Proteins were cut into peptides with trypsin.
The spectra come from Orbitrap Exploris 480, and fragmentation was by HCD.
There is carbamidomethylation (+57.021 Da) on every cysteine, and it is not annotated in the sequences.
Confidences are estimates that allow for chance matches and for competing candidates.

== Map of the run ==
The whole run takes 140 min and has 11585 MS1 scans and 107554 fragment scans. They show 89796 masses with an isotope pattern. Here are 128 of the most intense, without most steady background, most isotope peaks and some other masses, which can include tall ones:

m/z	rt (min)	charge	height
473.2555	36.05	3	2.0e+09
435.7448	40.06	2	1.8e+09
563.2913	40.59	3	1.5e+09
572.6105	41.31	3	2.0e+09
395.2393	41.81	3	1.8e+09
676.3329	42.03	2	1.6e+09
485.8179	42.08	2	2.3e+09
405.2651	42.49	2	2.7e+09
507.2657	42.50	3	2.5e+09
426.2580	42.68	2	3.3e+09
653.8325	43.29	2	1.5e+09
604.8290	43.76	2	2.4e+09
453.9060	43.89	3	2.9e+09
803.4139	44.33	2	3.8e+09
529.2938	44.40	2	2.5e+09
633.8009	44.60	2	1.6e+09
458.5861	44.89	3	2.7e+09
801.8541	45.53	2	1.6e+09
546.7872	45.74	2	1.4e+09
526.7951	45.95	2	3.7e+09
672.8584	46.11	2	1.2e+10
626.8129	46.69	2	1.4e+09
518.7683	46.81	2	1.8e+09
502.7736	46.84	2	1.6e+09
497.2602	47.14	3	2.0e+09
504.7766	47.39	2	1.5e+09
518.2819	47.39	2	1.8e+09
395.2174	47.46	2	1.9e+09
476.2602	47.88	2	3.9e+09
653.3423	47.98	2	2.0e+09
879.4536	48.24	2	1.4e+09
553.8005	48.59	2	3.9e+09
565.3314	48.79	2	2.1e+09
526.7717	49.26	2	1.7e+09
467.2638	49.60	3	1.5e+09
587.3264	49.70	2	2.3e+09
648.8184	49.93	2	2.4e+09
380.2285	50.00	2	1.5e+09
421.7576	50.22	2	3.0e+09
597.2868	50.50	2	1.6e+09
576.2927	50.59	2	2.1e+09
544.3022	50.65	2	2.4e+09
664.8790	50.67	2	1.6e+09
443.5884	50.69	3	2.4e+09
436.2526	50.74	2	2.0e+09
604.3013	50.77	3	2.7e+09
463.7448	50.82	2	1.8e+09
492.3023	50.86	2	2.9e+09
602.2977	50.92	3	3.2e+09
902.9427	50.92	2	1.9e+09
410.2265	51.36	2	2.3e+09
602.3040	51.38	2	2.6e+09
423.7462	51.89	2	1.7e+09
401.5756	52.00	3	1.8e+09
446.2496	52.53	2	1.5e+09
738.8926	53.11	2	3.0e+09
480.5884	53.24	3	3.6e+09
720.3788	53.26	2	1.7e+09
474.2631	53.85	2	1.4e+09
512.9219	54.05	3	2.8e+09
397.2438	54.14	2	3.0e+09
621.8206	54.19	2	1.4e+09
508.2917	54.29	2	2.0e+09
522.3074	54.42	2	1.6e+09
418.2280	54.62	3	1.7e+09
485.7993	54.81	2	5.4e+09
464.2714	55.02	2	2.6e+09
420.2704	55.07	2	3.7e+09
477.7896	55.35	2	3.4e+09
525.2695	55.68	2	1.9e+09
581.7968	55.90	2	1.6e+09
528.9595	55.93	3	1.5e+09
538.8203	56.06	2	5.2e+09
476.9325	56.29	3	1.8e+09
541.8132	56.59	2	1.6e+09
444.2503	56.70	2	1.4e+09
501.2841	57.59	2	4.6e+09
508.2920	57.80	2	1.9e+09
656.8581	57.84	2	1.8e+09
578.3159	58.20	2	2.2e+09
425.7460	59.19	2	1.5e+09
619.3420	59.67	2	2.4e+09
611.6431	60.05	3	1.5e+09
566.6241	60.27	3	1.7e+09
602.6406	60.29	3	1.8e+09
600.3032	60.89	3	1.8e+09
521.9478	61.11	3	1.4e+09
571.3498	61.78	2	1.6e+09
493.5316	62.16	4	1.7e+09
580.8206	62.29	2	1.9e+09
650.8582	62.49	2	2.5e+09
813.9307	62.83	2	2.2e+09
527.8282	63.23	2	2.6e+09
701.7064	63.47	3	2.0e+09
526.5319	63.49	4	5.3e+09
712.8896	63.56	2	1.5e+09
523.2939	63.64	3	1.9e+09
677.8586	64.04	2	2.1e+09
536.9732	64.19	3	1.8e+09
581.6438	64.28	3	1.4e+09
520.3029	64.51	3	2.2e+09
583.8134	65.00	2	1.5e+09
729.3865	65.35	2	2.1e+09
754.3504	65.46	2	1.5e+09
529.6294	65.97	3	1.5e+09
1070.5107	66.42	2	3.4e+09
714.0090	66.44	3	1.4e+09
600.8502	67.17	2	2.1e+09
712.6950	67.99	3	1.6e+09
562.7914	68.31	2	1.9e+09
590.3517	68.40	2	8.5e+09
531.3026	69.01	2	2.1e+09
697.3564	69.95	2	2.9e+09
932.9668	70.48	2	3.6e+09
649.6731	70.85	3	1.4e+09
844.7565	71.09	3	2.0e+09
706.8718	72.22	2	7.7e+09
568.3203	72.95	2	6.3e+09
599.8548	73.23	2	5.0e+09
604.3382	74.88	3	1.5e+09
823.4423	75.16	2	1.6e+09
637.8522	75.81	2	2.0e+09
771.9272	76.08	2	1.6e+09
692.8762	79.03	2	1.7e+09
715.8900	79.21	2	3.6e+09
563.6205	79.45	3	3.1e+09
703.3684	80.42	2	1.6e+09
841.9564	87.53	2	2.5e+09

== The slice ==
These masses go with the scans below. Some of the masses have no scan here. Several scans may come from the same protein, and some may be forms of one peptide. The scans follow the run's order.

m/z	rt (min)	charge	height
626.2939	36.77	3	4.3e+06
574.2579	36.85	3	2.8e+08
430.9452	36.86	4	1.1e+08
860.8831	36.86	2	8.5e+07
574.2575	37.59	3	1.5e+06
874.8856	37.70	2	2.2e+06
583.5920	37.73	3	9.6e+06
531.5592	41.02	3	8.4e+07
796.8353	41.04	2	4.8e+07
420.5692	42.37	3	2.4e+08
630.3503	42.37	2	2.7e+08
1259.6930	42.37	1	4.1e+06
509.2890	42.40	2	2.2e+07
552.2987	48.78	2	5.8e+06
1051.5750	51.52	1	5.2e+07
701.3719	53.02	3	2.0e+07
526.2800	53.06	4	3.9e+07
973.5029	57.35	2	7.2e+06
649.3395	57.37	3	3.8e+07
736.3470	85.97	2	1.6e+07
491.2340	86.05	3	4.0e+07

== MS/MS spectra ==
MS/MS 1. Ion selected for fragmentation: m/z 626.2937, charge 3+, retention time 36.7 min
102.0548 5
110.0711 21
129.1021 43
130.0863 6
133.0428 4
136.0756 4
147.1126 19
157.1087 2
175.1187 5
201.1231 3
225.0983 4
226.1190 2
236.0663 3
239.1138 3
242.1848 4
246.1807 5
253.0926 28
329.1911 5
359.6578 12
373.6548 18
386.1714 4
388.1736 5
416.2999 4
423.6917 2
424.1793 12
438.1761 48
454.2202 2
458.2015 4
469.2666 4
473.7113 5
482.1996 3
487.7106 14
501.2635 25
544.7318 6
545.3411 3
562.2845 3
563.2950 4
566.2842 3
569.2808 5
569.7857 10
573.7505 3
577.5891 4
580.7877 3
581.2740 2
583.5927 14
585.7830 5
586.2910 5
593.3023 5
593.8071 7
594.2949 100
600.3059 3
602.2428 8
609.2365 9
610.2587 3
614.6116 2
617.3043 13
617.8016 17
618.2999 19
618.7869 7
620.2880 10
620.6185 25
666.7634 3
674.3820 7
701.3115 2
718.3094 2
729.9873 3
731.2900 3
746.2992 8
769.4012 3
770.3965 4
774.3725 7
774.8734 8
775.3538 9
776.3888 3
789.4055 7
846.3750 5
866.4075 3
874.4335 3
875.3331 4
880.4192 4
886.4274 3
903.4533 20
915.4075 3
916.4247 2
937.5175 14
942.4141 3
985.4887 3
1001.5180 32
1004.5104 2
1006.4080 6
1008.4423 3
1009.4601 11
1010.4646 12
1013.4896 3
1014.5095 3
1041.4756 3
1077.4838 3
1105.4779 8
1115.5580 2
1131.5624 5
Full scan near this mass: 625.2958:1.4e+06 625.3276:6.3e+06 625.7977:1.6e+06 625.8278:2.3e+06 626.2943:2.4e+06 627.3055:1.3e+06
Peaks accounted for:
- y1, 147.1126
- y3, 416.2999
- y4, 545.3411
- y5, 674.3820
- y6, 789.4055
- y7, 903.4533
- y9, 1131.5624
- y9^2+, 566.2842
- b4, 609.2365
- b5, 746.2992
- b5^2+, 373.6548
- b6, 875.3331
- b6^2+, 438.1761
- b7^2+, 487.7106
- b8^2+, 544.7318
- b9^2+, 602.2428
- b10^2+, 666.7634
- b11^2+, 731.2900
- y1-H2O, 129.1021
- y1-NH3, 130.0863
- y7-NH3, 886.4274
- y8-NH3, 985.4887
- a5, 718.3094
- prec-H2O^3+, 620.2880
- prec-NH3^3+, 620.6185
- imm. E, 102.0548
- imm. H, 110.0711
- imm. C(cam), 133.0428
- imm. Y, 136.0756
First choice: REYCHEVNDEELRK [99%]
Protein: Polyribonucleotide nucleotidyltransferase (pnp, A0A414L5L5, Bacteroides intestinalis)

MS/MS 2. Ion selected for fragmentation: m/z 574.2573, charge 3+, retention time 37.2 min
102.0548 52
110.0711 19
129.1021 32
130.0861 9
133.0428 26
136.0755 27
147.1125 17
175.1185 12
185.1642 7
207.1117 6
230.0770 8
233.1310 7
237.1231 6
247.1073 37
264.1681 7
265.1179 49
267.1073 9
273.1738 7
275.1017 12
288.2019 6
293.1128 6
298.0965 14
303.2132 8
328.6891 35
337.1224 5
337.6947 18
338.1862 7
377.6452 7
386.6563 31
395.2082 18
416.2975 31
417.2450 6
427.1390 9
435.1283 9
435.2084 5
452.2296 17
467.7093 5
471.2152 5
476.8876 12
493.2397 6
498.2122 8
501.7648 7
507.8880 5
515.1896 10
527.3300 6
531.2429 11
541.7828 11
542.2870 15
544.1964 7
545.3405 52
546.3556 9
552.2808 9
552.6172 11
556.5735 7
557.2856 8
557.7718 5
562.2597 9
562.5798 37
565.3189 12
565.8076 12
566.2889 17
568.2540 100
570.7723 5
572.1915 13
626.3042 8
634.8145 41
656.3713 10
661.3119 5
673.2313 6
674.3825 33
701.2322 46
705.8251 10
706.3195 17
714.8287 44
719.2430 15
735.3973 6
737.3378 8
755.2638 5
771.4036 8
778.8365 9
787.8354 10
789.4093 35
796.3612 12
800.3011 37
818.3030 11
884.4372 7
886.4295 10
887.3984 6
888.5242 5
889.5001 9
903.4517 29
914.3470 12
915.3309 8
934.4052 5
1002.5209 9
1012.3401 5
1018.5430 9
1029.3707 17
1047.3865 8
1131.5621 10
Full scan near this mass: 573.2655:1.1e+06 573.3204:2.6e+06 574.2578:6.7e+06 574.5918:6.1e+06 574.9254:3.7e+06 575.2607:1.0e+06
Compared with scan 1, this peptide measures about 156.11 Da lighter. The peaks in common include scan 1's y1, y3, y4, y5, y6, y7, y9 and y9^2+.
Peaks accounted for:
- y1, 147.1125
- y2, 303.2132
- y3, 416.2975
- y4, 545.3405
- y4^2+, 273.1738
- y5, 674.3825
- y5^2+, 337.6947
- y6, 789.4093
- y6^2+, 395.2082
- y7, 903.4517
- y7^2+, 452.2296
- y8, 1002.5209
- y8^2+, 501.7648
- y9, 1131.5621
- y9^2+, 566.2889
- y10^2+, 634.8145
- y11^2+, 714.8287
- y11^3+, 476.8876
- y12^2+, 796.3612
- y12^3+, 531.2429
- b2, 293.1128
- b5, 719.2430
- b8, 1047.3865
- b12^2+, 787.8354
- y1-H2O, 129.1021
- y1-NH3, 130.0861
- y4-H2O, 527.3300
- y4-H2O^2+, 264.1681
- y5-H2O, 656.3713
- y5-H2O^2+, 328.6891
- y6-H2O, 771.4036
- y7-NH3, 886.4295
- y9-H2O^2+, 557.2856
- y9-NH3^2+, 557.7718
- y10-NH3^2+, 626.3042
- y11-H2O^2+, 705.8251
- y11-NH3^2+, 706.3195
- b2-H2O, 275.1017
- b3-H2O, 435.1283
- b4-H2O, 572.1915
- b5-H2O, 701.2322
- b6-H2O, 800.3011
- b7-H2O, 914.3470
- b7-NH3, 915.3309
- b8-H2O, 1029.3707
- b8-H2O^2+, 515.1896
- a1, 102.0548
- a2, 265.1179
- prec-H2O^3+, 568.2540
- int ND, 230.0770
- int HE, 267.1073
- int CH, 298.0965
- int CHE, 427.1390
- imm. H, 110.0711
- imm. C(cam), 133.0428
- imm. Y, 136.0755
First choice: EYCHEVNDEELRK [99%]
Protein: Polyribonucleotide nucleotidyltransferase (pnp, A0A414L5L5, Bacteroides intestinalis)

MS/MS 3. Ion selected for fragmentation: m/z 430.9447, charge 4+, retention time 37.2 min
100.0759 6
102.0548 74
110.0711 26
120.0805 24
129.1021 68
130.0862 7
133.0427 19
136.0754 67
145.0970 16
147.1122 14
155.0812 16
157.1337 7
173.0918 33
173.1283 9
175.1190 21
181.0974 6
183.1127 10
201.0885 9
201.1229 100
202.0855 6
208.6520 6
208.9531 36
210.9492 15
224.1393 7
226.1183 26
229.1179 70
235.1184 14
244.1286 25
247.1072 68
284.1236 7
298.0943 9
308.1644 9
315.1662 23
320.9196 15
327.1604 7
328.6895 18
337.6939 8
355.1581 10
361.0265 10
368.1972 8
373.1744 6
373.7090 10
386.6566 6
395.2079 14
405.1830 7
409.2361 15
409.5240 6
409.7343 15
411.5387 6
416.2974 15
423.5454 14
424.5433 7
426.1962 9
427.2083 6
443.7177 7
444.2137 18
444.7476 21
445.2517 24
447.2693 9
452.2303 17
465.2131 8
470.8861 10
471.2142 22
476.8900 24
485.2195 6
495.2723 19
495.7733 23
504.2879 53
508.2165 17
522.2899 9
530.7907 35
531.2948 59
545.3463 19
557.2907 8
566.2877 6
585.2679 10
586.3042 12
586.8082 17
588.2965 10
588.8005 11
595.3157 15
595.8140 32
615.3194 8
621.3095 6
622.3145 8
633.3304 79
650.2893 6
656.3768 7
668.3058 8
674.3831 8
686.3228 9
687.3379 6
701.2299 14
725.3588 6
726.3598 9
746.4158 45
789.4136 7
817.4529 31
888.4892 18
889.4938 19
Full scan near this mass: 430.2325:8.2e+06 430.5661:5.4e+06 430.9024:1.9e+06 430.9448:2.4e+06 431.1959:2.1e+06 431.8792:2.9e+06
The same neutral mass as scan 2, in a different charge state and at about the same time. The peaks in common include that scan's y4, y5, y5^2+, y6, y6^2+, y7^2+, y9^2+ and y11^3+.
Peaks accounted for:
- y1, 147.1122
- y3, 416.2974
- y3^2+, 208.6520
- y4, 545.3463
- y5, 674.3831
- y5^2+, 337.6939
- y6, 789.4136
- y6^2+, 395.2079
- y7^2+, 452.2303
- y9^2+, 566.2877
- y10^3+, 423.5454
- y11^3+, 476.8900
- y1-H2O, 129.1021
- y1-NH3, 130.0862
- y5-H2O, 656.3768
- y5-H2O^2+, 328.6895
- y7-NH3^2+, 443.7177
- b5-H2O, 701.2299
- a1, 102.0548
- imm. H, 110.0711
- imm. C(cam), 133.0427
- imm. Y, 136.0754
First choice: EYCHEVNDEELRK [99%]
Protein: Polyribonucleotide nucleotidyltransferase (pnp, A0A414L5L5, Bacteroides intestinalis)
Likely co-fragmented peptide: VEATAAIEGSGKR/3 at m/z 430.23, with y1 175.1190, b2 229.1179, y4 447.2693, y5 504.2879, y6 633.3304, y7 746.4158, y8 817.4529, y9 888.4892

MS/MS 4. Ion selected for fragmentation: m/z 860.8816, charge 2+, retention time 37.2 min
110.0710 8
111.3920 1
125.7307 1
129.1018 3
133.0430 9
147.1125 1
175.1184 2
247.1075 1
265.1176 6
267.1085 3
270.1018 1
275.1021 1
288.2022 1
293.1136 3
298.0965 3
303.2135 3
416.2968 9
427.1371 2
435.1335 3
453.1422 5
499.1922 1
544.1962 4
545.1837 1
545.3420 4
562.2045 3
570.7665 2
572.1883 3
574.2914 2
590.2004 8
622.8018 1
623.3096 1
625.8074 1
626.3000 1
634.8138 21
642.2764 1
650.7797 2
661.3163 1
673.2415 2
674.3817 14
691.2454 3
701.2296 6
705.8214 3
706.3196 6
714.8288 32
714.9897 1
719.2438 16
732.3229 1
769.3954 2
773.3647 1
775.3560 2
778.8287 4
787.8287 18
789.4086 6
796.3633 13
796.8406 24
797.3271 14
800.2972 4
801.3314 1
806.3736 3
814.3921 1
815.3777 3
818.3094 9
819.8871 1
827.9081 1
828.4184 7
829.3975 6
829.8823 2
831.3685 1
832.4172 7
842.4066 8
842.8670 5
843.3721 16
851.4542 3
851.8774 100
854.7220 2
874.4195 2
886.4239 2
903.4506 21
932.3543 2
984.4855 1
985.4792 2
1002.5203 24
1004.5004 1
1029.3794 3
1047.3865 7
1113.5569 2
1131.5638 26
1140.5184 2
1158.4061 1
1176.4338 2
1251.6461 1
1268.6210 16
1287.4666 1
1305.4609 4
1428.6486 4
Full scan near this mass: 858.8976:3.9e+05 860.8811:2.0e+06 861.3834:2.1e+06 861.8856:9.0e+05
Same neutral mass as scan 3, at another charge and at about the same time. Shared peaks include scan 3's y1, y3, y4, y5 and y6.
Peaks accounted for:
- y1, 147.1125
- y2, 303.2135
- y3, 416.2968
- y4, 545.3420
- y5, 674.3817
- y6, 789.4086
- y7, 903.4506
- y8, 1002.5203
- y9, 1131.5638
- y10, 1268.6210
- y10^2+, 634.8138
- y11, 1428.6486
- y11^2+, 714.8288
- y12^2+, 796.3633
- b2, 293.1136
- b3, 453.1422
- b4, 590.2004
- b5, 719.2438
- b6, 818.3094
- b7, 932.3543
- b8, 1047.3865
- b9, 1176.4338
- b10, 1305.4609
- b12^2+, 787.8287
- y1-H2O, 129.1018
- y7-NH3, 886.4239
- y9-H2O, 1113.5569
- y10-H2O^2+, 625.8074
- y10-NH3^2+, 626.3000
- y11-H2O^2+, 705.8214
- y11-NH3^2+, 706.3196
- b2-H2O, 275.1021
- b3-H2O, 435.1335
- b4-H2O, 572.1883
- b5-H2O, 701.2296
- b6-H2O, 800.2972
- b8-H2O, 1029.3794
- b9-H2O, 1158.4061
- b10-H2O, 1287.4666
- b12-H2O^2+, 778.8287
- a2, 265.1176
- a4, 562.2045
- a5, 691.2454
- prec-H2O^2+, 851.8774
- int HE, 267.1085
- int CH-CO, 270.1018
- int CH, 298.0965
- int CHE, 427.1371
- imm. H, 110.0710
- imm. C(cam), 133.0430
First choice: EYCHEVNDEELRK [99%]
Protein: Polyribonucleotide nucleotidyltransferase (pnp, A0A414L5L5, Bacteroides intestinalis)

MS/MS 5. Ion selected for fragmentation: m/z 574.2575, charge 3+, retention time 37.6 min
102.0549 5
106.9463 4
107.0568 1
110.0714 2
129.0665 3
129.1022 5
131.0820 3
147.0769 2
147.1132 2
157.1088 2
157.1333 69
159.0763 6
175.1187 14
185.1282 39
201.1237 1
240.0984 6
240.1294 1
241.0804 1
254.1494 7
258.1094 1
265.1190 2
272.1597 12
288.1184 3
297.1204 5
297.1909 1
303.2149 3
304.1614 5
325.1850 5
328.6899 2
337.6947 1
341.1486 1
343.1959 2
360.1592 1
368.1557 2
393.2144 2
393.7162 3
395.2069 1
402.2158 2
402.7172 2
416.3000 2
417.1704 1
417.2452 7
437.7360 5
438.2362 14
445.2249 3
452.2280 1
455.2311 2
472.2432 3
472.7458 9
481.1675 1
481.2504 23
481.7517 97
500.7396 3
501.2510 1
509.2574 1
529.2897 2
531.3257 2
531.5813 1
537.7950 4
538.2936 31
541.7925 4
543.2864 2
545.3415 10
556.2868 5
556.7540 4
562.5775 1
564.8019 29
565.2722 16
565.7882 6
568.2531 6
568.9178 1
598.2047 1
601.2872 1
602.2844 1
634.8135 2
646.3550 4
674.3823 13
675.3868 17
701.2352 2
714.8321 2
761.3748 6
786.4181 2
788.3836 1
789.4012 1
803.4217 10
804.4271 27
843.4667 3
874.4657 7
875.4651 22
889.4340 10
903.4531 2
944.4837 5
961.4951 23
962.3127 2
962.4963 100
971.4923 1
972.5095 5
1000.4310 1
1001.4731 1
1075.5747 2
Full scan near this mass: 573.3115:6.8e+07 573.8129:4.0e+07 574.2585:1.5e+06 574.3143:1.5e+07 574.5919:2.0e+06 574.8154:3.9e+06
The same precursor as scan 2 and at about the same time. The peaks in common include that scan's y5, y5^2+, y6, y6^2+, y7, y7^2+, y10^2+ and y11^2+.
Peaks accounted for:
- y1, 147.1132
- y2, 303.2149
- y3, 416.3000
- y4, 545.3415
- y5, 674.3823
- y5^2+, 337.6947
- y6, 789.4012
- y6^2+, 395.2069
- y7, 903.4531
- y7^2+, 452.2280
- y10^2+, 634.8135
- y11^2+, 714.8321
- y1-H2O, 129.1022
- y5-H2O^2+, 328.6899
- b5-H2O, 701.2352
- a1, 102.0549
- a2, 265.1190
- prec-H2O^3+, 568.2531
- imm. H, 110.0714
First choice: EYCHEVNDEELRK [90%]
Protein: Polyribonucleotide nucleotidyltransferase (pnp, A0A414L5L5, Bacteroides intestinalis)
Likely co-fragmented peptide: ALSAEEKIER/2 at m/z 573.31, with y1 175.1187, b2 185.1282, b3 272.1597, y2 304.1614, b4 343.1959, y3 417.2452, b5 472.2432, y6 803.4217, y7 874.4657, y8 961.4951

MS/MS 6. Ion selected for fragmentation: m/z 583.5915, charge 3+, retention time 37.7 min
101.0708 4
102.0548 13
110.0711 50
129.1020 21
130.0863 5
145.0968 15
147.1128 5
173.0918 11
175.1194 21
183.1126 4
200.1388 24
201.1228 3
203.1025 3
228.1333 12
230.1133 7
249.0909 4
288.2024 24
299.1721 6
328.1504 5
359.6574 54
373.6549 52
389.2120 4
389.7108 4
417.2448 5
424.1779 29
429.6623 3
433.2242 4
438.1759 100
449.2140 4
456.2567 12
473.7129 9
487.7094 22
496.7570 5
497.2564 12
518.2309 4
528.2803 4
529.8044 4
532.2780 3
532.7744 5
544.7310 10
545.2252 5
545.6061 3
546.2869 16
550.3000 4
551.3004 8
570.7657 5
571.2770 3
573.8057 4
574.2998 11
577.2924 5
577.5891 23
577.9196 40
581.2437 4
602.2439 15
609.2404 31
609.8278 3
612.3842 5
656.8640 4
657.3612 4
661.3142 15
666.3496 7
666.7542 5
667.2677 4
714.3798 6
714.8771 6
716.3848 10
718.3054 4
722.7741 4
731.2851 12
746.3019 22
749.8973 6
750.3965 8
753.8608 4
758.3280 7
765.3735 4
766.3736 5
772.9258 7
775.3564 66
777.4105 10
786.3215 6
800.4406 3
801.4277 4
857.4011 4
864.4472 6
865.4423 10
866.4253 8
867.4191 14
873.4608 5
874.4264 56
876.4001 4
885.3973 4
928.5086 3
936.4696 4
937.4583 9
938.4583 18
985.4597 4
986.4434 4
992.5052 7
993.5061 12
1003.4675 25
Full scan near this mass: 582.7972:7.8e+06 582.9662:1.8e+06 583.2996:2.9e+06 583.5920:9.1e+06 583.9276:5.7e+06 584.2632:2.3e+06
Against scan 1, the neutral mass is about 128.11 Da lighter. Shared peaks include that scan's b4, b5, b5^2+, b6^2+, b7^2+, b8^2+, b9^2+ and b11^2+. Shifted by that mass: scan 1's y4 to 417.2448 (y3 here), y5 to 546.2869 (y4 here), y6 to 661.3142 (y5 here), y7 to 775.3564 (y6 here), y9 to 1003.4675 (y8 here).
Peaks accounted for:
- y1, 175.1194
- y2, 288.2024
- y3, 417.2448
- y4, 546.2869
- y5, 661.3142
- y6, 775.3564
- y7, 874.4264
- y8, 1003.4675
- y9^2+, 570.7657
- b3, 449.2140
- b4, 609.2404
- b5, 746.3019
- b5^2+, 373.6549
- b6^2+, 438.1759
- b7^2+, 487.7094
- b8^2+, 544.7310
- b9^2+, 602.2439
- b11^2+, 731.2851
- y4-H2O, 528.2803
- y6-NH3, 758.3280
- y7-NH3, 857.4011
- y8-H2O, 985.4597
- y8-NH3, 986.4434
- b6-NH3^2+, 429.6623
- b11-NH3^2+, 722.7741
- a5, 718.3054
- prec-H2O^3+, 577.5891
- prec-NH3^3+, 577.9196
- imm. E, 102.0548
- imm. H, 110.0711
First choice: REYCHEVNDEELR [99%]
Protein: Polyribonucleotide nucleotidyltransferase (pnp, A0A414L5L5, Bacteroides intestinalis)

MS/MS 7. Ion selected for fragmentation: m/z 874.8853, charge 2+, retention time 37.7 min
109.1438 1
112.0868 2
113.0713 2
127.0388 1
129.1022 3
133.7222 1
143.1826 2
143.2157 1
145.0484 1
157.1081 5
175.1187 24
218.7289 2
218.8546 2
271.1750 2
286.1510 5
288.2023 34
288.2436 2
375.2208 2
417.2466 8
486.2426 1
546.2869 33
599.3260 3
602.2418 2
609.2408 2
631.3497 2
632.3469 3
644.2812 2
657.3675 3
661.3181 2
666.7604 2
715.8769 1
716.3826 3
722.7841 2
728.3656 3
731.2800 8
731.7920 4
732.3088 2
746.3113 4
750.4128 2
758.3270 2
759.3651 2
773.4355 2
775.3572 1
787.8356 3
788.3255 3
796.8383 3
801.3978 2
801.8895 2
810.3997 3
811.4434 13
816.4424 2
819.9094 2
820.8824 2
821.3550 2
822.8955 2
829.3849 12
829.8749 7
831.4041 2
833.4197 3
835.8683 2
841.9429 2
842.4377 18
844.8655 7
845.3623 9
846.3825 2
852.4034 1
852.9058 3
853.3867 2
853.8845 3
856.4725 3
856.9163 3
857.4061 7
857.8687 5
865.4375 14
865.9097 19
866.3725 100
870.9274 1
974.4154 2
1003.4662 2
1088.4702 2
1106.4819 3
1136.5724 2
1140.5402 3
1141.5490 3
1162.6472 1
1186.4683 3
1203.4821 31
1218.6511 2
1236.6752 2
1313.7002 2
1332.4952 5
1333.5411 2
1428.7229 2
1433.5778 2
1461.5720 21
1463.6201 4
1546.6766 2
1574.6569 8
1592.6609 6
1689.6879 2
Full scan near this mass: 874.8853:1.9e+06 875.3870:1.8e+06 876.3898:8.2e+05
Same neutral mass as scan 6, at another charge and at about the same time. Recurring here: that scan's b11^2+, y1, y2, y3, y4, y5, y6 and y8.
Peaks accounted for:
- y1, 175.1187
- y2, 288.2023
- y3, 417.2466
- y4, 546.2869
- y5, 661.3181
- y6, 775.3572
- y8, 1003.4662
- y9, 1140.5402
- y11, 1463.6201
- y11^2+, 732.3088
- y12, 1592.6609
- y12^2+, 796.8383
- b2, 286.1510
- b4, 609.2408
- b5, 746.3113
- b7, 974.4154
- b8, 1088.4702
- b9, 1203.4821
- b9^2+, 602.2418
- b10^2+, 666.7604
- b11, 1461.5720
- b11^2+, 731.2800
- b12, 1574.6569
- b12^2+, 787.8356
- y1-H2O, 157.1081
- y2-NH3, 271.1750
- y5-NH3, 644.2812
- y6-NH3, 758.3270
- y7-NH3, 857.4061
- y12-NH3^2+, 788.3255
- b9-NH3, 1186.4683
- b11-NH3^2+, 722.7841
- a11, 1433.5778
- prec-NH3^2+, 866.3725
- imm. R-NH3, 112.0868
- y9 iso1, 1141.5490
First choice: REYCHEVNDEELR [99%]
Protein: Polyribonucleotide nucleotidyltransferase (pnp, A0A414L5L5, Bacteroides intestinalis)

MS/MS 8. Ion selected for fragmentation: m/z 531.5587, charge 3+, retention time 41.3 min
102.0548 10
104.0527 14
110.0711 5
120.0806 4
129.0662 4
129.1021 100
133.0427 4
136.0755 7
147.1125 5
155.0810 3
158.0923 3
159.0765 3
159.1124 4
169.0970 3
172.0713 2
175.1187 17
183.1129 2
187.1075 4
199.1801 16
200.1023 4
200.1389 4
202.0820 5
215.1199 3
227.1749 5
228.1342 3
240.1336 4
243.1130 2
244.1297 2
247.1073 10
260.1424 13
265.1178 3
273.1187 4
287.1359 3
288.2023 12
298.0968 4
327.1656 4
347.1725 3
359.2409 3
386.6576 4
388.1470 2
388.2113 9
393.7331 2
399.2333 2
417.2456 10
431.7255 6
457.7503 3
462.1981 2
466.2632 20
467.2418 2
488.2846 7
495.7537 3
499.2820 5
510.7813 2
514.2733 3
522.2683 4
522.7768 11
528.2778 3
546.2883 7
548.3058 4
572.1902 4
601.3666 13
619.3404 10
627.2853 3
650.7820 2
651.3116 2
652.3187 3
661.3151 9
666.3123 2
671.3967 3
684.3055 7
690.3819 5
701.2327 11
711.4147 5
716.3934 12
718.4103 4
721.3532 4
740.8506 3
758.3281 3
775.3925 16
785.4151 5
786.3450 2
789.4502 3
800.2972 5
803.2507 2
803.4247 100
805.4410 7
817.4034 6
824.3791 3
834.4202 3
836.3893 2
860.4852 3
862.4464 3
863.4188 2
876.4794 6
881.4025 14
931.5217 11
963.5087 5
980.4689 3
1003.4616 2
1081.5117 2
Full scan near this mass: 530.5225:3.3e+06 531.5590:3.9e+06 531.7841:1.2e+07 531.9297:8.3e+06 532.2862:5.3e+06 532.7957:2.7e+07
Against scan 4, this peptide measures about 128.09 Da lighter. Shifted by that mass: that scan's y2 to 175.1187 (y1 here), y3 to 288.2023 (y2 here), y4 to 417.2456 (y3 here), y5 to 546.2883 (y4 here), y6 to 661.3151 (y5 here).
Peaks accounted for:
- y1, 175.1187
- y2, 288.2023
- y3, 417.2456
- y4, 546.2883
- y5, 661.3151
- y8, 1003.4616
- y10^2+, 650.7820
- y1-NH3, 158.0923
- y3-H2O, 399.2333
- y4-H2O, 528.2778
- y6-NH3, 758.3281
- b4-H2O, 572.1902
- b5-H2O, 701.2327
- b6-H2O, 800.2972
- a1, 102.0548
- a2, 265.1178
- imm. H, 110.0711
- imm. C(cam), 133.0427
- imm. Y, 136.0755
First choice: EYCHEVNDEELR [99%]
Protein: Polyribonucleotide nucleotidyltransferase (pnp, A0A414L5L5, Bacteroides intestinalis)
Likely co-fragmented peptide: LLNGDTVGSAEDM(ox)KK/3 at m/z 531.93, with y1 147.1125, b2 227.1749, y5 666.3123, y7 824.3791, y8 881.4025, y9 980.4689, y10 1081.5117

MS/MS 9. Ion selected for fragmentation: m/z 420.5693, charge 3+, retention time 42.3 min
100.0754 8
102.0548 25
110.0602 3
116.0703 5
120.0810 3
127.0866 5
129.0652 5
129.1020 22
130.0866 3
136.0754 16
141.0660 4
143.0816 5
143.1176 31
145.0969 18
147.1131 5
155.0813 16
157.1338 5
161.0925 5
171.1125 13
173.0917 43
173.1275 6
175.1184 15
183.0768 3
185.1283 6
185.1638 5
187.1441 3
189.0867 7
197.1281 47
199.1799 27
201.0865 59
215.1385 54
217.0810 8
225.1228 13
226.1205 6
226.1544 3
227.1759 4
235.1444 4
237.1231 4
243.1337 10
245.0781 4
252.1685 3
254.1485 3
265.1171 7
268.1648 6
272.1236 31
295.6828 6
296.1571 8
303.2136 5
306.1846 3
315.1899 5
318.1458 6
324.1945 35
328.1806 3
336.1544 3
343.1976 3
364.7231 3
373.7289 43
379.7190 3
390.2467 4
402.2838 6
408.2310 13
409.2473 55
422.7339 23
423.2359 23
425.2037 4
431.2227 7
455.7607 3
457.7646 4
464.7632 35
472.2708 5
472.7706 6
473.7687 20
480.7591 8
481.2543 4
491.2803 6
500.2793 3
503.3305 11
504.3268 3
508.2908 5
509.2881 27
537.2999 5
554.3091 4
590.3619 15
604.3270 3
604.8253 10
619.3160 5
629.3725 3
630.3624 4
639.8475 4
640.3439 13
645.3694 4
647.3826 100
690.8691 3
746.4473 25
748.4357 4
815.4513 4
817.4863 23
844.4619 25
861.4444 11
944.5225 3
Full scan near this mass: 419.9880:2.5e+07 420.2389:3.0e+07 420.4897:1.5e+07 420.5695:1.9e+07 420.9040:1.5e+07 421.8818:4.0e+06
Peaks accounted for:
- y1, 175.1184
- y2, 303.2136
- y3, 402.2838
- y4, 503.3305
- y4^2+, 252.1685
- y5, 590.3619
- y5^2+, 295.6828
- y6, 647.3826
- y6^2+, 324.1945
- y7, 746.4473
- y7^2+, 373.7289
- y8, 817.4863
- y8^2+, 409.2473
- y9^2+, 473.7687
- y10^2+, 509.2881
- b2, 243.1337
- y6-H2O, 629.3725
- y6-NH3, 630.3624
- y6-H2O^2+, 315.1899
- y7-H2O^2+, 364.7231
- y9-H2O^2+, 464.7632
- y10-H2O^2+, 500.2793
- b2-H2O, 225.1228
- b3-H2O, 296.1571
- b4-H2O, 425.2037
- a1, 102.0548
- a2, 215.1385
- int AV-CO, 143.1176
- int LA-CO, 157.1338
- int ST-CO, 161.0925
- int AV, 171.1125
- int AE-CO, 173.0917
- int AE-H2O, 183.0768
- int LA, 185.1283
- int ST, 189.0867
- int AE, 201.0865
- int AEA, 272.1236
First choice: ELAEAVGSTVKR [99%]
Protein: Polyribonucleotide nucleotidyltransferase (pnp, A0A414L5L5, Bacteroides intestinalis)

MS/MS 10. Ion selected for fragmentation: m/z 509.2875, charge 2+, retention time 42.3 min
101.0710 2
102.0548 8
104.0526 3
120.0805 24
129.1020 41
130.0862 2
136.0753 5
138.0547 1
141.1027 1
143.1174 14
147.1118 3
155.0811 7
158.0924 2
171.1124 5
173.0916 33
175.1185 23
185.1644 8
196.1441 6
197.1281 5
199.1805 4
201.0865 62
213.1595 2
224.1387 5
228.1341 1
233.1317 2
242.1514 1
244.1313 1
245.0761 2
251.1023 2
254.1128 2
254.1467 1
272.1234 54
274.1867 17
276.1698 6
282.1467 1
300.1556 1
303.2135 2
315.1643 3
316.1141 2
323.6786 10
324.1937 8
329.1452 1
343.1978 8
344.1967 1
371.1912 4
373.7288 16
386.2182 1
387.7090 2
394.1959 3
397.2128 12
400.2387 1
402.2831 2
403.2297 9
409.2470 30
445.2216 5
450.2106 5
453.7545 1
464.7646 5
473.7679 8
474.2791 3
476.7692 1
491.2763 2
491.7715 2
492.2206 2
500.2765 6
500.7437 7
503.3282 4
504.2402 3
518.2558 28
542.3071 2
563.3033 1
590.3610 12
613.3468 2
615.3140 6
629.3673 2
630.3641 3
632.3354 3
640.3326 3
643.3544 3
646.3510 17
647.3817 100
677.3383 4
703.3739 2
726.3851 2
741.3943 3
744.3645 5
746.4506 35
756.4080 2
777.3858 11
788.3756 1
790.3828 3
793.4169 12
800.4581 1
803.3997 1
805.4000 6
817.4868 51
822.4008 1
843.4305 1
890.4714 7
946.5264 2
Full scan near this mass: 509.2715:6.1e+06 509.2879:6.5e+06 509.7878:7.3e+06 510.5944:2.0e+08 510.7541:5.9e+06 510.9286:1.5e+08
Compared with scan 9, the neutral mass is about 242.13 Da lighter. The two peak together, so the shorter may have broken off the longer in the ion source. Shared peaks include scan 9's y5, y6, y6^2+, y7, y7^2+, y8, y8^2+ and y9^2+.
Peaks accounted for:
- y1, 175.1185
- y2, 303.2135
- y3, 402.2831
- y4, 503.3282
- y5, 590.3610
- y6, 647.3817
- y6^2+, 324.1937
- y7, 746.4506
- y7^2+, 373.7288
- y8, 817.4868
- y8^2+, 409.2470
- y9, 946.5264
- y9^2+, 473.7679
- b2, 201.0865
- b3, 272.1234
- b4, 371.1912
- y1-NH3, 158.0924
- y6-H2O, 629.3673
- y8-NH3, 800.4581
- y8-H2O^2+, 400.2387
- y9-H2O^2+, 464.7646
- b3-H2O, 254.1128
- a2, 173.0916
- a3, 244.1313
- a4, 343.1978
- prec-H2O^2+, 500.2765
- int AV-CO, 143.1174
- int AV, 171.1124
- int AVG, 228.1341
- int EAV-H2O, 282.1467
- int EAV, 300.1556
- int AVGS, 315.1643
- imm. E, 102.0548
First choice: AEAVGSTVKR [99%]
Protein: Polyribonucleotide nucleotidyltransferase (pnp, A0A414L5L5, Bacteroides intestinalis)

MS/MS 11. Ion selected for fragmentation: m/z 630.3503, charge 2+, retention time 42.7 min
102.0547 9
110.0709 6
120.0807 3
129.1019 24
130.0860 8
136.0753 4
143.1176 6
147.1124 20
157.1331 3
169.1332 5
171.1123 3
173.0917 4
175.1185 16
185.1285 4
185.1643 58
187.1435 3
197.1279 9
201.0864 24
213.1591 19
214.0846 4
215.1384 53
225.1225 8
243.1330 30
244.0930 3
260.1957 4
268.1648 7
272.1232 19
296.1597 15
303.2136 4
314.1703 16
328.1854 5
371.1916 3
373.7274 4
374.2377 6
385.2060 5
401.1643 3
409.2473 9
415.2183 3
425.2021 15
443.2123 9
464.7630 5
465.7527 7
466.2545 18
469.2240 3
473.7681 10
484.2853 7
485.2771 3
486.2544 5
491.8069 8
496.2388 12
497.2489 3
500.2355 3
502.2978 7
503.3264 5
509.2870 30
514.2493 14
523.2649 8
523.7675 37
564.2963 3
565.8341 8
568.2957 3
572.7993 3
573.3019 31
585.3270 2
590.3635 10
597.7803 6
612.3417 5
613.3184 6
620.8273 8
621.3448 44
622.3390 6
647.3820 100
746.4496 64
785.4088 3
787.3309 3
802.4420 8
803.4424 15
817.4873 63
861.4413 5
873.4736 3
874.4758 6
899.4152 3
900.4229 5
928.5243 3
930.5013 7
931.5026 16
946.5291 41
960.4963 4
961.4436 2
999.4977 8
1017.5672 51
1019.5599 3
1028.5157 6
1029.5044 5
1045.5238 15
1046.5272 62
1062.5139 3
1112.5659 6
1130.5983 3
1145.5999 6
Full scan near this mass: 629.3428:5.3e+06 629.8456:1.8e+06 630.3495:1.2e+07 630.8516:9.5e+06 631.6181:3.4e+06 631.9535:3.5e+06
Same neutral mass as scan 9, at another charge and at about the same time. The peaks in common include that scan's y5, y6, y7, y7^2+, y8, y8^2+, y9^2+ and y10^2+.
Peaks accounted for:
- y1, 175.1185
- y2, 303.2136
- y4, 503.3264
- y5, 590.3635
- y6, 647.3820
- y7, 746.4496
- y7^2+, 373.7274
- y8, 817.4873
- y8^2+, 409.2473
- y9, 946.5291
- y9^2+, 473.7681
- y10, 1017.5672
- y10^2+, 509.2870
- y11^2+, 565.8341
- b2, 243.1330
- b3, 314.1703
- b4, 443.2123
- b5, 514.2493
- b6, 613.3184
- y9-H2O, 928.5243
- y9-H2O^2+, 464.7630
- b2-H2O, 225.1225
- b3-H2O, 296.1597
- b4-H2O, 425.2021
- b5-H2O, 496.2388
- a1, 102.0547
- a2, 215.1384
- a4, 415.2183
- a5, 486.2544
- a6, 585.3270
- prec-H2O^2+, 621.3448
- int AV-CO, 143.1176
- int LA-CO, 157.1331
- int AV, 171.1123
- int AE-CO, 173.0917
- int LA, 185.1285
- int AE, 201.0864
- int AEA, 272.1232
- int AEAV, 371.1916
- int LAEA, 385.2060
First choice: ELAEAVGSTVKR [99%]
Protein: Polyribonucleotide nucleotidyltransferase (pnp, A0A414L5L5, Bacteroides intestinalis)

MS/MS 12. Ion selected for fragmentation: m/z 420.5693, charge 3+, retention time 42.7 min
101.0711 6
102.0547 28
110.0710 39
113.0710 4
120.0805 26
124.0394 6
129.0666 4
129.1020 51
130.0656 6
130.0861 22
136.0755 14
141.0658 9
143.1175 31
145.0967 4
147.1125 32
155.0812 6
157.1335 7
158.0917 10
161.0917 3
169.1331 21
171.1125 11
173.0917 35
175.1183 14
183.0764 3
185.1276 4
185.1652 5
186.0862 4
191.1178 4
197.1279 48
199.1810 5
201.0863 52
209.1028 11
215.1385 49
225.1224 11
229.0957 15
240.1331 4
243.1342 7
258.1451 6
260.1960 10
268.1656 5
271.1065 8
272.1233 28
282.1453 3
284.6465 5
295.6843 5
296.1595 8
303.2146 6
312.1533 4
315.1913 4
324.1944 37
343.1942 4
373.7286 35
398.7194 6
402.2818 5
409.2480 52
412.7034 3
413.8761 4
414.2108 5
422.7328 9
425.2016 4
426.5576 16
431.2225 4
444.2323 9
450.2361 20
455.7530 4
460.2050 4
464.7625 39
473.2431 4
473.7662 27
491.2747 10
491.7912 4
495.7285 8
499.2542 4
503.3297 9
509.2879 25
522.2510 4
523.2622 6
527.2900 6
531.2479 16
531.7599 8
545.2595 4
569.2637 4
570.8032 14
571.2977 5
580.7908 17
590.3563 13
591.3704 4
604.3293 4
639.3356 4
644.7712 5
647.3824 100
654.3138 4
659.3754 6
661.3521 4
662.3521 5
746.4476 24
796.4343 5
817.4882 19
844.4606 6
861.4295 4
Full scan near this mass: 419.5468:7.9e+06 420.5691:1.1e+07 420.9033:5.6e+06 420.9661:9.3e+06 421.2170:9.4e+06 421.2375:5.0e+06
Same precursor as scan 9 and at about the same time. The peaks in common include that scan's y6, y6^2+, y7, y7^2+, y8, y8^2+, y9^2+ and y10^2+.
Peaks accounted for:
- y1, 175.1183
- y2, 303.2146
- y3, 402.2818
- y4, 503.3297
- y5, 590.3563
- y5^2+, 295.6843
- y6, 647.3824
- y6^2+, 324.1944
- y7, 746.4476
- y7^2+, 373.7286
- y8, 817.4882
- y8^2+, 409.2480
- y9^2+, 473.7662
- y10^2+, 509.2879
- b2, 243.1342
- y1-NH3, 158.0917
- y6-H2O^2+, 315.1913
- y9-H2O^2+, 464.7625
- b2-H2O, 225.1224
- b3-H2O, 296.1595
- b4-H2O, 425.2016
- a1, 102.0547
- a2, 215.1385
- int AEA, 272.1233
First choice: ELAEAVGSTVKR [99%]
Protein: Polyribonucleotide nucleotidyltransferase (pnp, A0A414L5L5, Bacteroides intestinalis)

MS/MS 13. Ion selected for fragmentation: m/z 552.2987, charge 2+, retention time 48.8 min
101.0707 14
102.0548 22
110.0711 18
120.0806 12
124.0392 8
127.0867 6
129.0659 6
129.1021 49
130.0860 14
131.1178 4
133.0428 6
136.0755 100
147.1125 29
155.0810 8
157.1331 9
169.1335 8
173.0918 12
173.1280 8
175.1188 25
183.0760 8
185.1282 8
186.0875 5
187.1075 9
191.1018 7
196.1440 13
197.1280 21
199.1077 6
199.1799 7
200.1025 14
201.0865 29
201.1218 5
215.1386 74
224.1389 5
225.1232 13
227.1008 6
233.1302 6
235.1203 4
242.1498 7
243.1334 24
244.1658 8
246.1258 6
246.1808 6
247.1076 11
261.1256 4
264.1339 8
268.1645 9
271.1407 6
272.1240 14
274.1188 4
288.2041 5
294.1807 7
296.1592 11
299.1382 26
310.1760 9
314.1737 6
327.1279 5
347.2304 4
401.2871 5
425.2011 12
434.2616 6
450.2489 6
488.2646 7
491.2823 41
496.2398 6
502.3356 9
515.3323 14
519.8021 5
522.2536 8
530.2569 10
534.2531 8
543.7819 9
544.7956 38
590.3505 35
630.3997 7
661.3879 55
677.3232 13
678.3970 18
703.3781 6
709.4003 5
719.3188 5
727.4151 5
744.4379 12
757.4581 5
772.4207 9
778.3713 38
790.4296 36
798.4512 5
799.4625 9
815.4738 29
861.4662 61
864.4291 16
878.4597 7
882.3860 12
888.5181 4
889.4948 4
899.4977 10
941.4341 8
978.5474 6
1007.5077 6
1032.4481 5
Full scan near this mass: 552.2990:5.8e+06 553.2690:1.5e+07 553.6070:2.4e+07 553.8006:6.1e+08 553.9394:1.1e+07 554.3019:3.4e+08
Against scan 11, the neutral mass is about 156.10 Da lighter. The peaks in common include scan 11's b2 and b3. Shifted by that mass: that scan's y2 to 147.1125 (y1 here), y4 to 347.2304 (y3 here), y5 to 434.2616 (y4 here), y6 to 491.2823 (y5 here), y7 to 590.3505 (y6 here).
Peaks accounted for:
- y1, 147.1125
- y2, 246.1808
- y3, 347.2304
- y4, 434.2616
- y5, 491.2823
- y6, 590.3505
- y7, 661.3879
- y8, 790.4296
- y9, 861.4662
- b2, 243.1334
- b3, 314.1737
- y1-H2O, 129.1021
- y1-NH3, 130.0860
- y8-H2O, 772.4207
- b2-H2O, 225.1232
- b3-H2O, 296.1592
- b4-H2O, 425.2011
- b5-H2O, 496.2398
- a1, 102.0548
- a2, 215.1386
- prec-NH3^2+, 543.7819
- int AEA, 272.1240
First choice: ELAEAVGSTVK [99%]
Protein: Polyribonucleotide nucleotidyltransferase (pnp, A0A414L5L5, Bacteroides intestinalis)

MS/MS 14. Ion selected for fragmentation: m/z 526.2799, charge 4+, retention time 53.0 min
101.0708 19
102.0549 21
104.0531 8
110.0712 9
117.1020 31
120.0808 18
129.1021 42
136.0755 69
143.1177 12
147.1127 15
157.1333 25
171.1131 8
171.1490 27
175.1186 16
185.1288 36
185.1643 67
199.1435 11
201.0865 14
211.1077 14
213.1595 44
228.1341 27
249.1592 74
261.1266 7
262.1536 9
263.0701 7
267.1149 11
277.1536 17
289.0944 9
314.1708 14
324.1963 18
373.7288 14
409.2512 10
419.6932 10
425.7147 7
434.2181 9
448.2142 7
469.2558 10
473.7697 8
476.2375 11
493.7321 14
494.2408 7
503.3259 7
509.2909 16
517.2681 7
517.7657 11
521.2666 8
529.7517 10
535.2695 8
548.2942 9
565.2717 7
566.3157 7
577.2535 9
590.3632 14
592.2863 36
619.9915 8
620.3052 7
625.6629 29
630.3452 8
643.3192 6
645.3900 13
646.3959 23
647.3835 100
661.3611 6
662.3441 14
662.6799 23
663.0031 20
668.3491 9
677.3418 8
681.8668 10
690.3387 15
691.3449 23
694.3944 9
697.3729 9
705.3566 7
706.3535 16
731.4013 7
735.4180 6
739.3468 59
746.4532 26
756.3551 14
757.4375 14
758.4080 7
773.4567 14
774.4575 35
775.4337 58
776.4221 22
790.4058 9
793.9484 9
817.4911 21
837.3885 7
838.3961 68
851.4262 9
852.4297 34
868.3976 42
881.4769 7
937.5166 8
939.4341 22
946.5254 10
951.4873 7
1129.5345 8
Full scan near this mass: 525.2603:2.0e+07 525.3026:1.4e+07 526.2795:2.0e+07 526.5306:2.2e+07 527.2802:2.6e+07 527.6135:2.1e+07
Compared with scan 9, this peptide measures about 842.40 Da heavier. Shared peaks include scan 9's y6, y6^2+, y7, y7^2+, y8, y8^2+, y9^2+ and y10^2+.
Peaks accounted for:
- y1, 175.1186
- y4, 503.3259
- y5, 590.3632
- y6, 647.3835
- y6^2+, 324.1963
- y7, 746.4532
- y7^2+, 373.7288
- y8, 817.4911
- y8^2+, 409.2512
- y9, 946.5254
- y9^2+, 473.7697
- y10^2+, 509.2909
- y12^2+, 630.3452
- y13^2+, 694.3944
- y15^2+, 793.9484
- y17^3+, 625.6629
- y18^3+, 668.3491
- b2, 228.1341
- b11^2+, 643.3192
- b2-NH3, 211.1077
- imm. Q, 101.0708
- imm. E, 102.0549
First choice: VQCQAQKELAEAVGSTVKR [99%]
Protein: Polyribonucleotide nucleotidyltransferase (pnp, A0A414L5L5, Bacteroides intestinalis)
Likely co-fragmented peptide: IAEFGTVCR/2 at m/z 526.76, with b2 185.1288, b3 314.1708, y3 434.2181, y4 535.2695, y5 592.2863, y7 868.3976, y8 939.4341

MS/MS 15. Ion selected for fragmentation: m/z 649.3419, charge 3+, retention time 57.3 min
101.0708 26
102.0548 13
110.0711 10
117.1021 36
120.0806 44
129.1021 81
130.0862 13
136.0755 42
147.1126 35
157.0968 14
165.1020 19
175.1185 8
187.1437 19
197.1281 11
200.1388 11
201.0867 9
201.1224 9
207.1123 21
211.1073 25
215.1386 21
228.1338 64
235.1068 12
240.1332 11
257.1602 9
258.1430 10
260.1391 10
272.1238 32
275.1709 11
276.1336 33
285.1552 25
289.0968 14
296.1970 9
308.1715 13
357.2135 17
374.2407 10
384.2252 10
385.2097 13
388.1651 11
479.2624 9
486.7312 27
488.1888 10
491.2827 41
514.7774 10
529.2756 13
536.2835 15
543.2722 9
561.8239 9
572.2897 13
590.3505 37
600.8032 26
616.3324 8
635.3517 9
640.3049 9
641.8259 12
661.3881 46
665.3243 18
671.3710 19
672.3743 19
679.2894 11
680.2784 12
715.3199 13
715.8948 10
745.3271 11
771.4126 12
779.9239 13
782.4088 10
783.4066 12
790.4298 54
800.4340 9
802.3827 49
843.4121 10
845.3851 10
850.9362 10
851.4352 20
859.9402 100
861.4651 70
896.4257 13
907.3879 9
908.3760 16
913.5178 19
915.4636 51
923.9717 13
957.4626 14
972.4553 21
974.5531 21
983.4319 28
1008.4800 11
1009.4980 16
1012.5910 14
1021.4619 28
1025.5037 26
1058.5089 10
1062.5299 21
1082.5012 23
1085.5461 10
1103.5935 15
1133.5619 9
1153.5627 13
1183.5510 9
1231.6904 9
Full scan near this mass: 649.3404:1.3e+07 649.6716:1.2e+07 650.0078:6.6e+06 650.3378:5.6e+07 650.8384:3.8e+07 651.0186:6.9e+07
Relative to scan 14, the neutral mass is about 156.09 Da lighter. The peaks in common include scan 14's b2. Moved by the same mass, divided by the ion's charge: that scan's y9 to 790.4298 (y8 here), y15^2+ to 715.8948 (y14^2+ here).
Peaks accounted for:
- y1, 147.1126
- y5, 491.2827
- y6, 590.3505
- y7, 661.3881
- y8, 790.4298
- y9, 861.4651
- y10, 974.5531
- y11, 1103.5935
- y12, 1231.6904
- y14^2+, 715.8948
- y15^2+, 779.9239
- y16^2+, 859.9402
- y17^2+, 923.9717
- b2, 228.1338
- b3, 388.1651
- b6, 715.3199
- b7, 843.4121
- b8, 972.4553
- b8^2+, 486.7312
- b9, 1085.5461
- b9^2+, 543.2722
- y1-H2O, 129.1021
- y1-NH3, 130.0862
- y10-NH3^2+, 479.2624
- y13-H2O^2+, 671.3710
- y15-NH3^2+, 771.4126
- y16-H2O^2+, 850.9362
- y17-NH3^2+, 915.4636
- b2-NH3, 211.1073
- a2, 200.1388
- int AE, 201.0867
- int TV, 201.1224
- int KE-H2O, 240.1332
- int QK, 257.1602
- int KE, 258.1430
- int QC, 289.0968
- int QCQA, 488.1888
- imm. Q, 101.0708
- imm. E, 102.0548
First choice: VQCQAQKELAEAVGSTVK [90%]
Protein: Polyribonucleotide nucleotidyltransferase (pnp, A0A414L5L5, Bacteroides intestinalis)
Likely co-fragmented peptide: VGDILHNFEQK/2 at m/z 650.34, with b2 157.0968, b3 272.1238, y2 275.1709, b4 385.2097, b6 635.3517, y5 665.3243, y6 802.3827, b9 1025.5037, b10 1153.5627

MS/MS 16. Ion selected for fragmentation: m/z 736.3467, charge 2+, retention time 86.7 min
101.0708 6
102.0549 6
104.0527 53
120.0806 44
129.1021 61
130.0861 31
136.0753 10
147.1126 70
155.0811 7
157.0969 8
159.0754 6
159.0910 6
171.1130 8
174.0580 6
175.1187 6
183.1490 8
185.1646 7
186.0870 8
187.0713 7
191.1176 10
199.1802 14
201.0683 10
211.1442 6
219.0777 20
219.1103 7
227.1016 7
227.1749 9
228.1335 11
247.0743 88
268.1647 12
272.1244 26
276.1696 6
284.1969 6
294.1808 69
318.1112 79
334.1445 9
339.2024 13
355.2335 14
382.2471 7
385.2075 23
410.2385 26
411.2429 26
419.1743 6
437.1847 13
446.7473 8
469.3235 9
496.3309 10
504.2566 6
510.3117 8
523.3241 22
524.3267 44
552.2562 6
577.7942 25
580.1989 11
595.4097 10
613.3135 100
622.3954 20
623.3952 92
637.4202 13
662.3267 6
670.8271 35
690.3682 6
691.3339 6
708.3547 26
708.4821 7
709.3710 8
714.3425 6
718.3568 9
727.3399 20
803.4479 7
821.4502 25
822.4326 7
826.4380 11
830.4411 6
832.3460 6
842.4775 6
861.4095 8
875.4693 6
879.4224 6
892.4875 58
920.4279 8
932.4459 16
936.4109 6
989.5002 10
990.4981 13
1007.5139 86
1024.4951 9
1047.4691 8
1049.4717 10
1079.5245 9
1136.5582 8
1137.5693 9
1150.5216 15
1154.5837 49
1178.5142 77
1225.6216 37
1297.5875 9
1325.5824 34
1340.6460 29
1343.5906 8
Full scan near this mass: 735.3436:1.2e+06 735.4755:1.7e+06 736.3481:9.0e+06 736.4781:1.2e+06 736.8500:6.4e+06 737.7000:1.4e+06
Peaks accounted for:
- y1, 147.1126
- y2, 294.1808
- y6, 821.4502
- y7, 892.4875
- y7^2+, 446.7473
- y8, 1007.5139
- y8^2+, 504.2566
- y9, 1154.5837
- y9^2+, 577.7942
- y10, 1225.6216
- y10^2+, 613.3135
- y11, 1340.6460
- y11^2+, 670.8271
- b2, 247.0743
- b3, 318.1112
- b8, 920.4279
- b9, 1049.4717
- b10, 1178.5142
- b11, 1325.5824
- y1-H2O, 129.1021
- y1-NH3, 130.0861
- y2-H2O, 276.1696
- y5-NH3, 691.3339
- y8-H2O, 989.5002
- a2, 219.0777
- a10, 1150.5216
- a11, 1297.5875
- prec-H2O^2+, 727.3399
- int DA-CO, 159.0754
- int DA, 187.0713
- int AF-CO, 191.1176
- int AF, 219.1103
- imm. E, 102.0549
- imm. M, 104.0527
- imm. F, 120.0806
First choice: MDAFDAIREEFK [99%]
Protein: Polyribonucleotide nucleotidyltransferase (pnp, A0A414L5L5, Bacteroides intestinalis)

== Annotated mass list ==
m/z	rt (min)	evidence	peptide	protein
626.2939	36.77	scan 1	REYCHEVNDEELRK	pnp
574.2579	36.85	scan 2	EYCHEVNDEELRK	pnp
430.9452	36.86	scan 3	EYCHEVNDEELRK	pnp
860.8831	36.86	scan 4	EYCHEVNDEELRK	pnp
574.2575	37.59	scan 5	EYCHEVNDEELRK	pnp
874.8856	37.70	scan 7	REYCHEVNDEELR	pnp
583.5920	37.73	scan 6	REYCHEVNDEELR	pnp
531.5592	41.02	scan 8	EYCHEVNDEELR	pnp
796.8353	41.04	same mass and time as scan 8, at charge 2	EYCHEVNDEELR	pnp
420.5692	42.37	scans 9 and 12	ELAEAVGSTVKR	pnp
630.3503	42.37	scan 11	ELAEAVGSTVKR	pnp
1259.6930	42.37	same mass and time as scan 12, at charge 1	ELAEAVGSTVKR	pnp
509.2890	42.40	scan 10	AEAVGSTVKR	pnp
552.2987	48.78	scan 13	ELAEAVGSTVK	pnp
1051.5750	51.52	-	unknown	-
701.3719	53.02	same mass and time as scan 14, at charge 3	VQCQAQKELAEAVGSTVKR	pnp
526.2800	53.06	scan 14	VQCQAQKELAEAVGSTVKR	pnp
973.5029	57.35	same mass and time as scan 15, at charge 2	VQCQAQKELAEAVGSTVK	pnp
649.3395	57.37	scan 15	VQCQAQKELAEAVGSTVK	pnp
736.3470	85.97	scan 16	MDAFDAIREEFK	pnp
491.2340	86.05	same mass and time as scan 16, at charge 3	MDAFDAIREEFK	pnp

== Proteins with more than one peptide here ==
- Scans 1, 2, 3, 4, 5, 6, 7, 8, 9, 10, 11, 12, 13, 14, 15 and 16: 10 peptides of Polyribonucleotide nucleotidyltransferase (pnp, A0A414L5L5, Bacteroides intestinalis). These scans cover residues 215-246 and 271-282 of its 714 residues.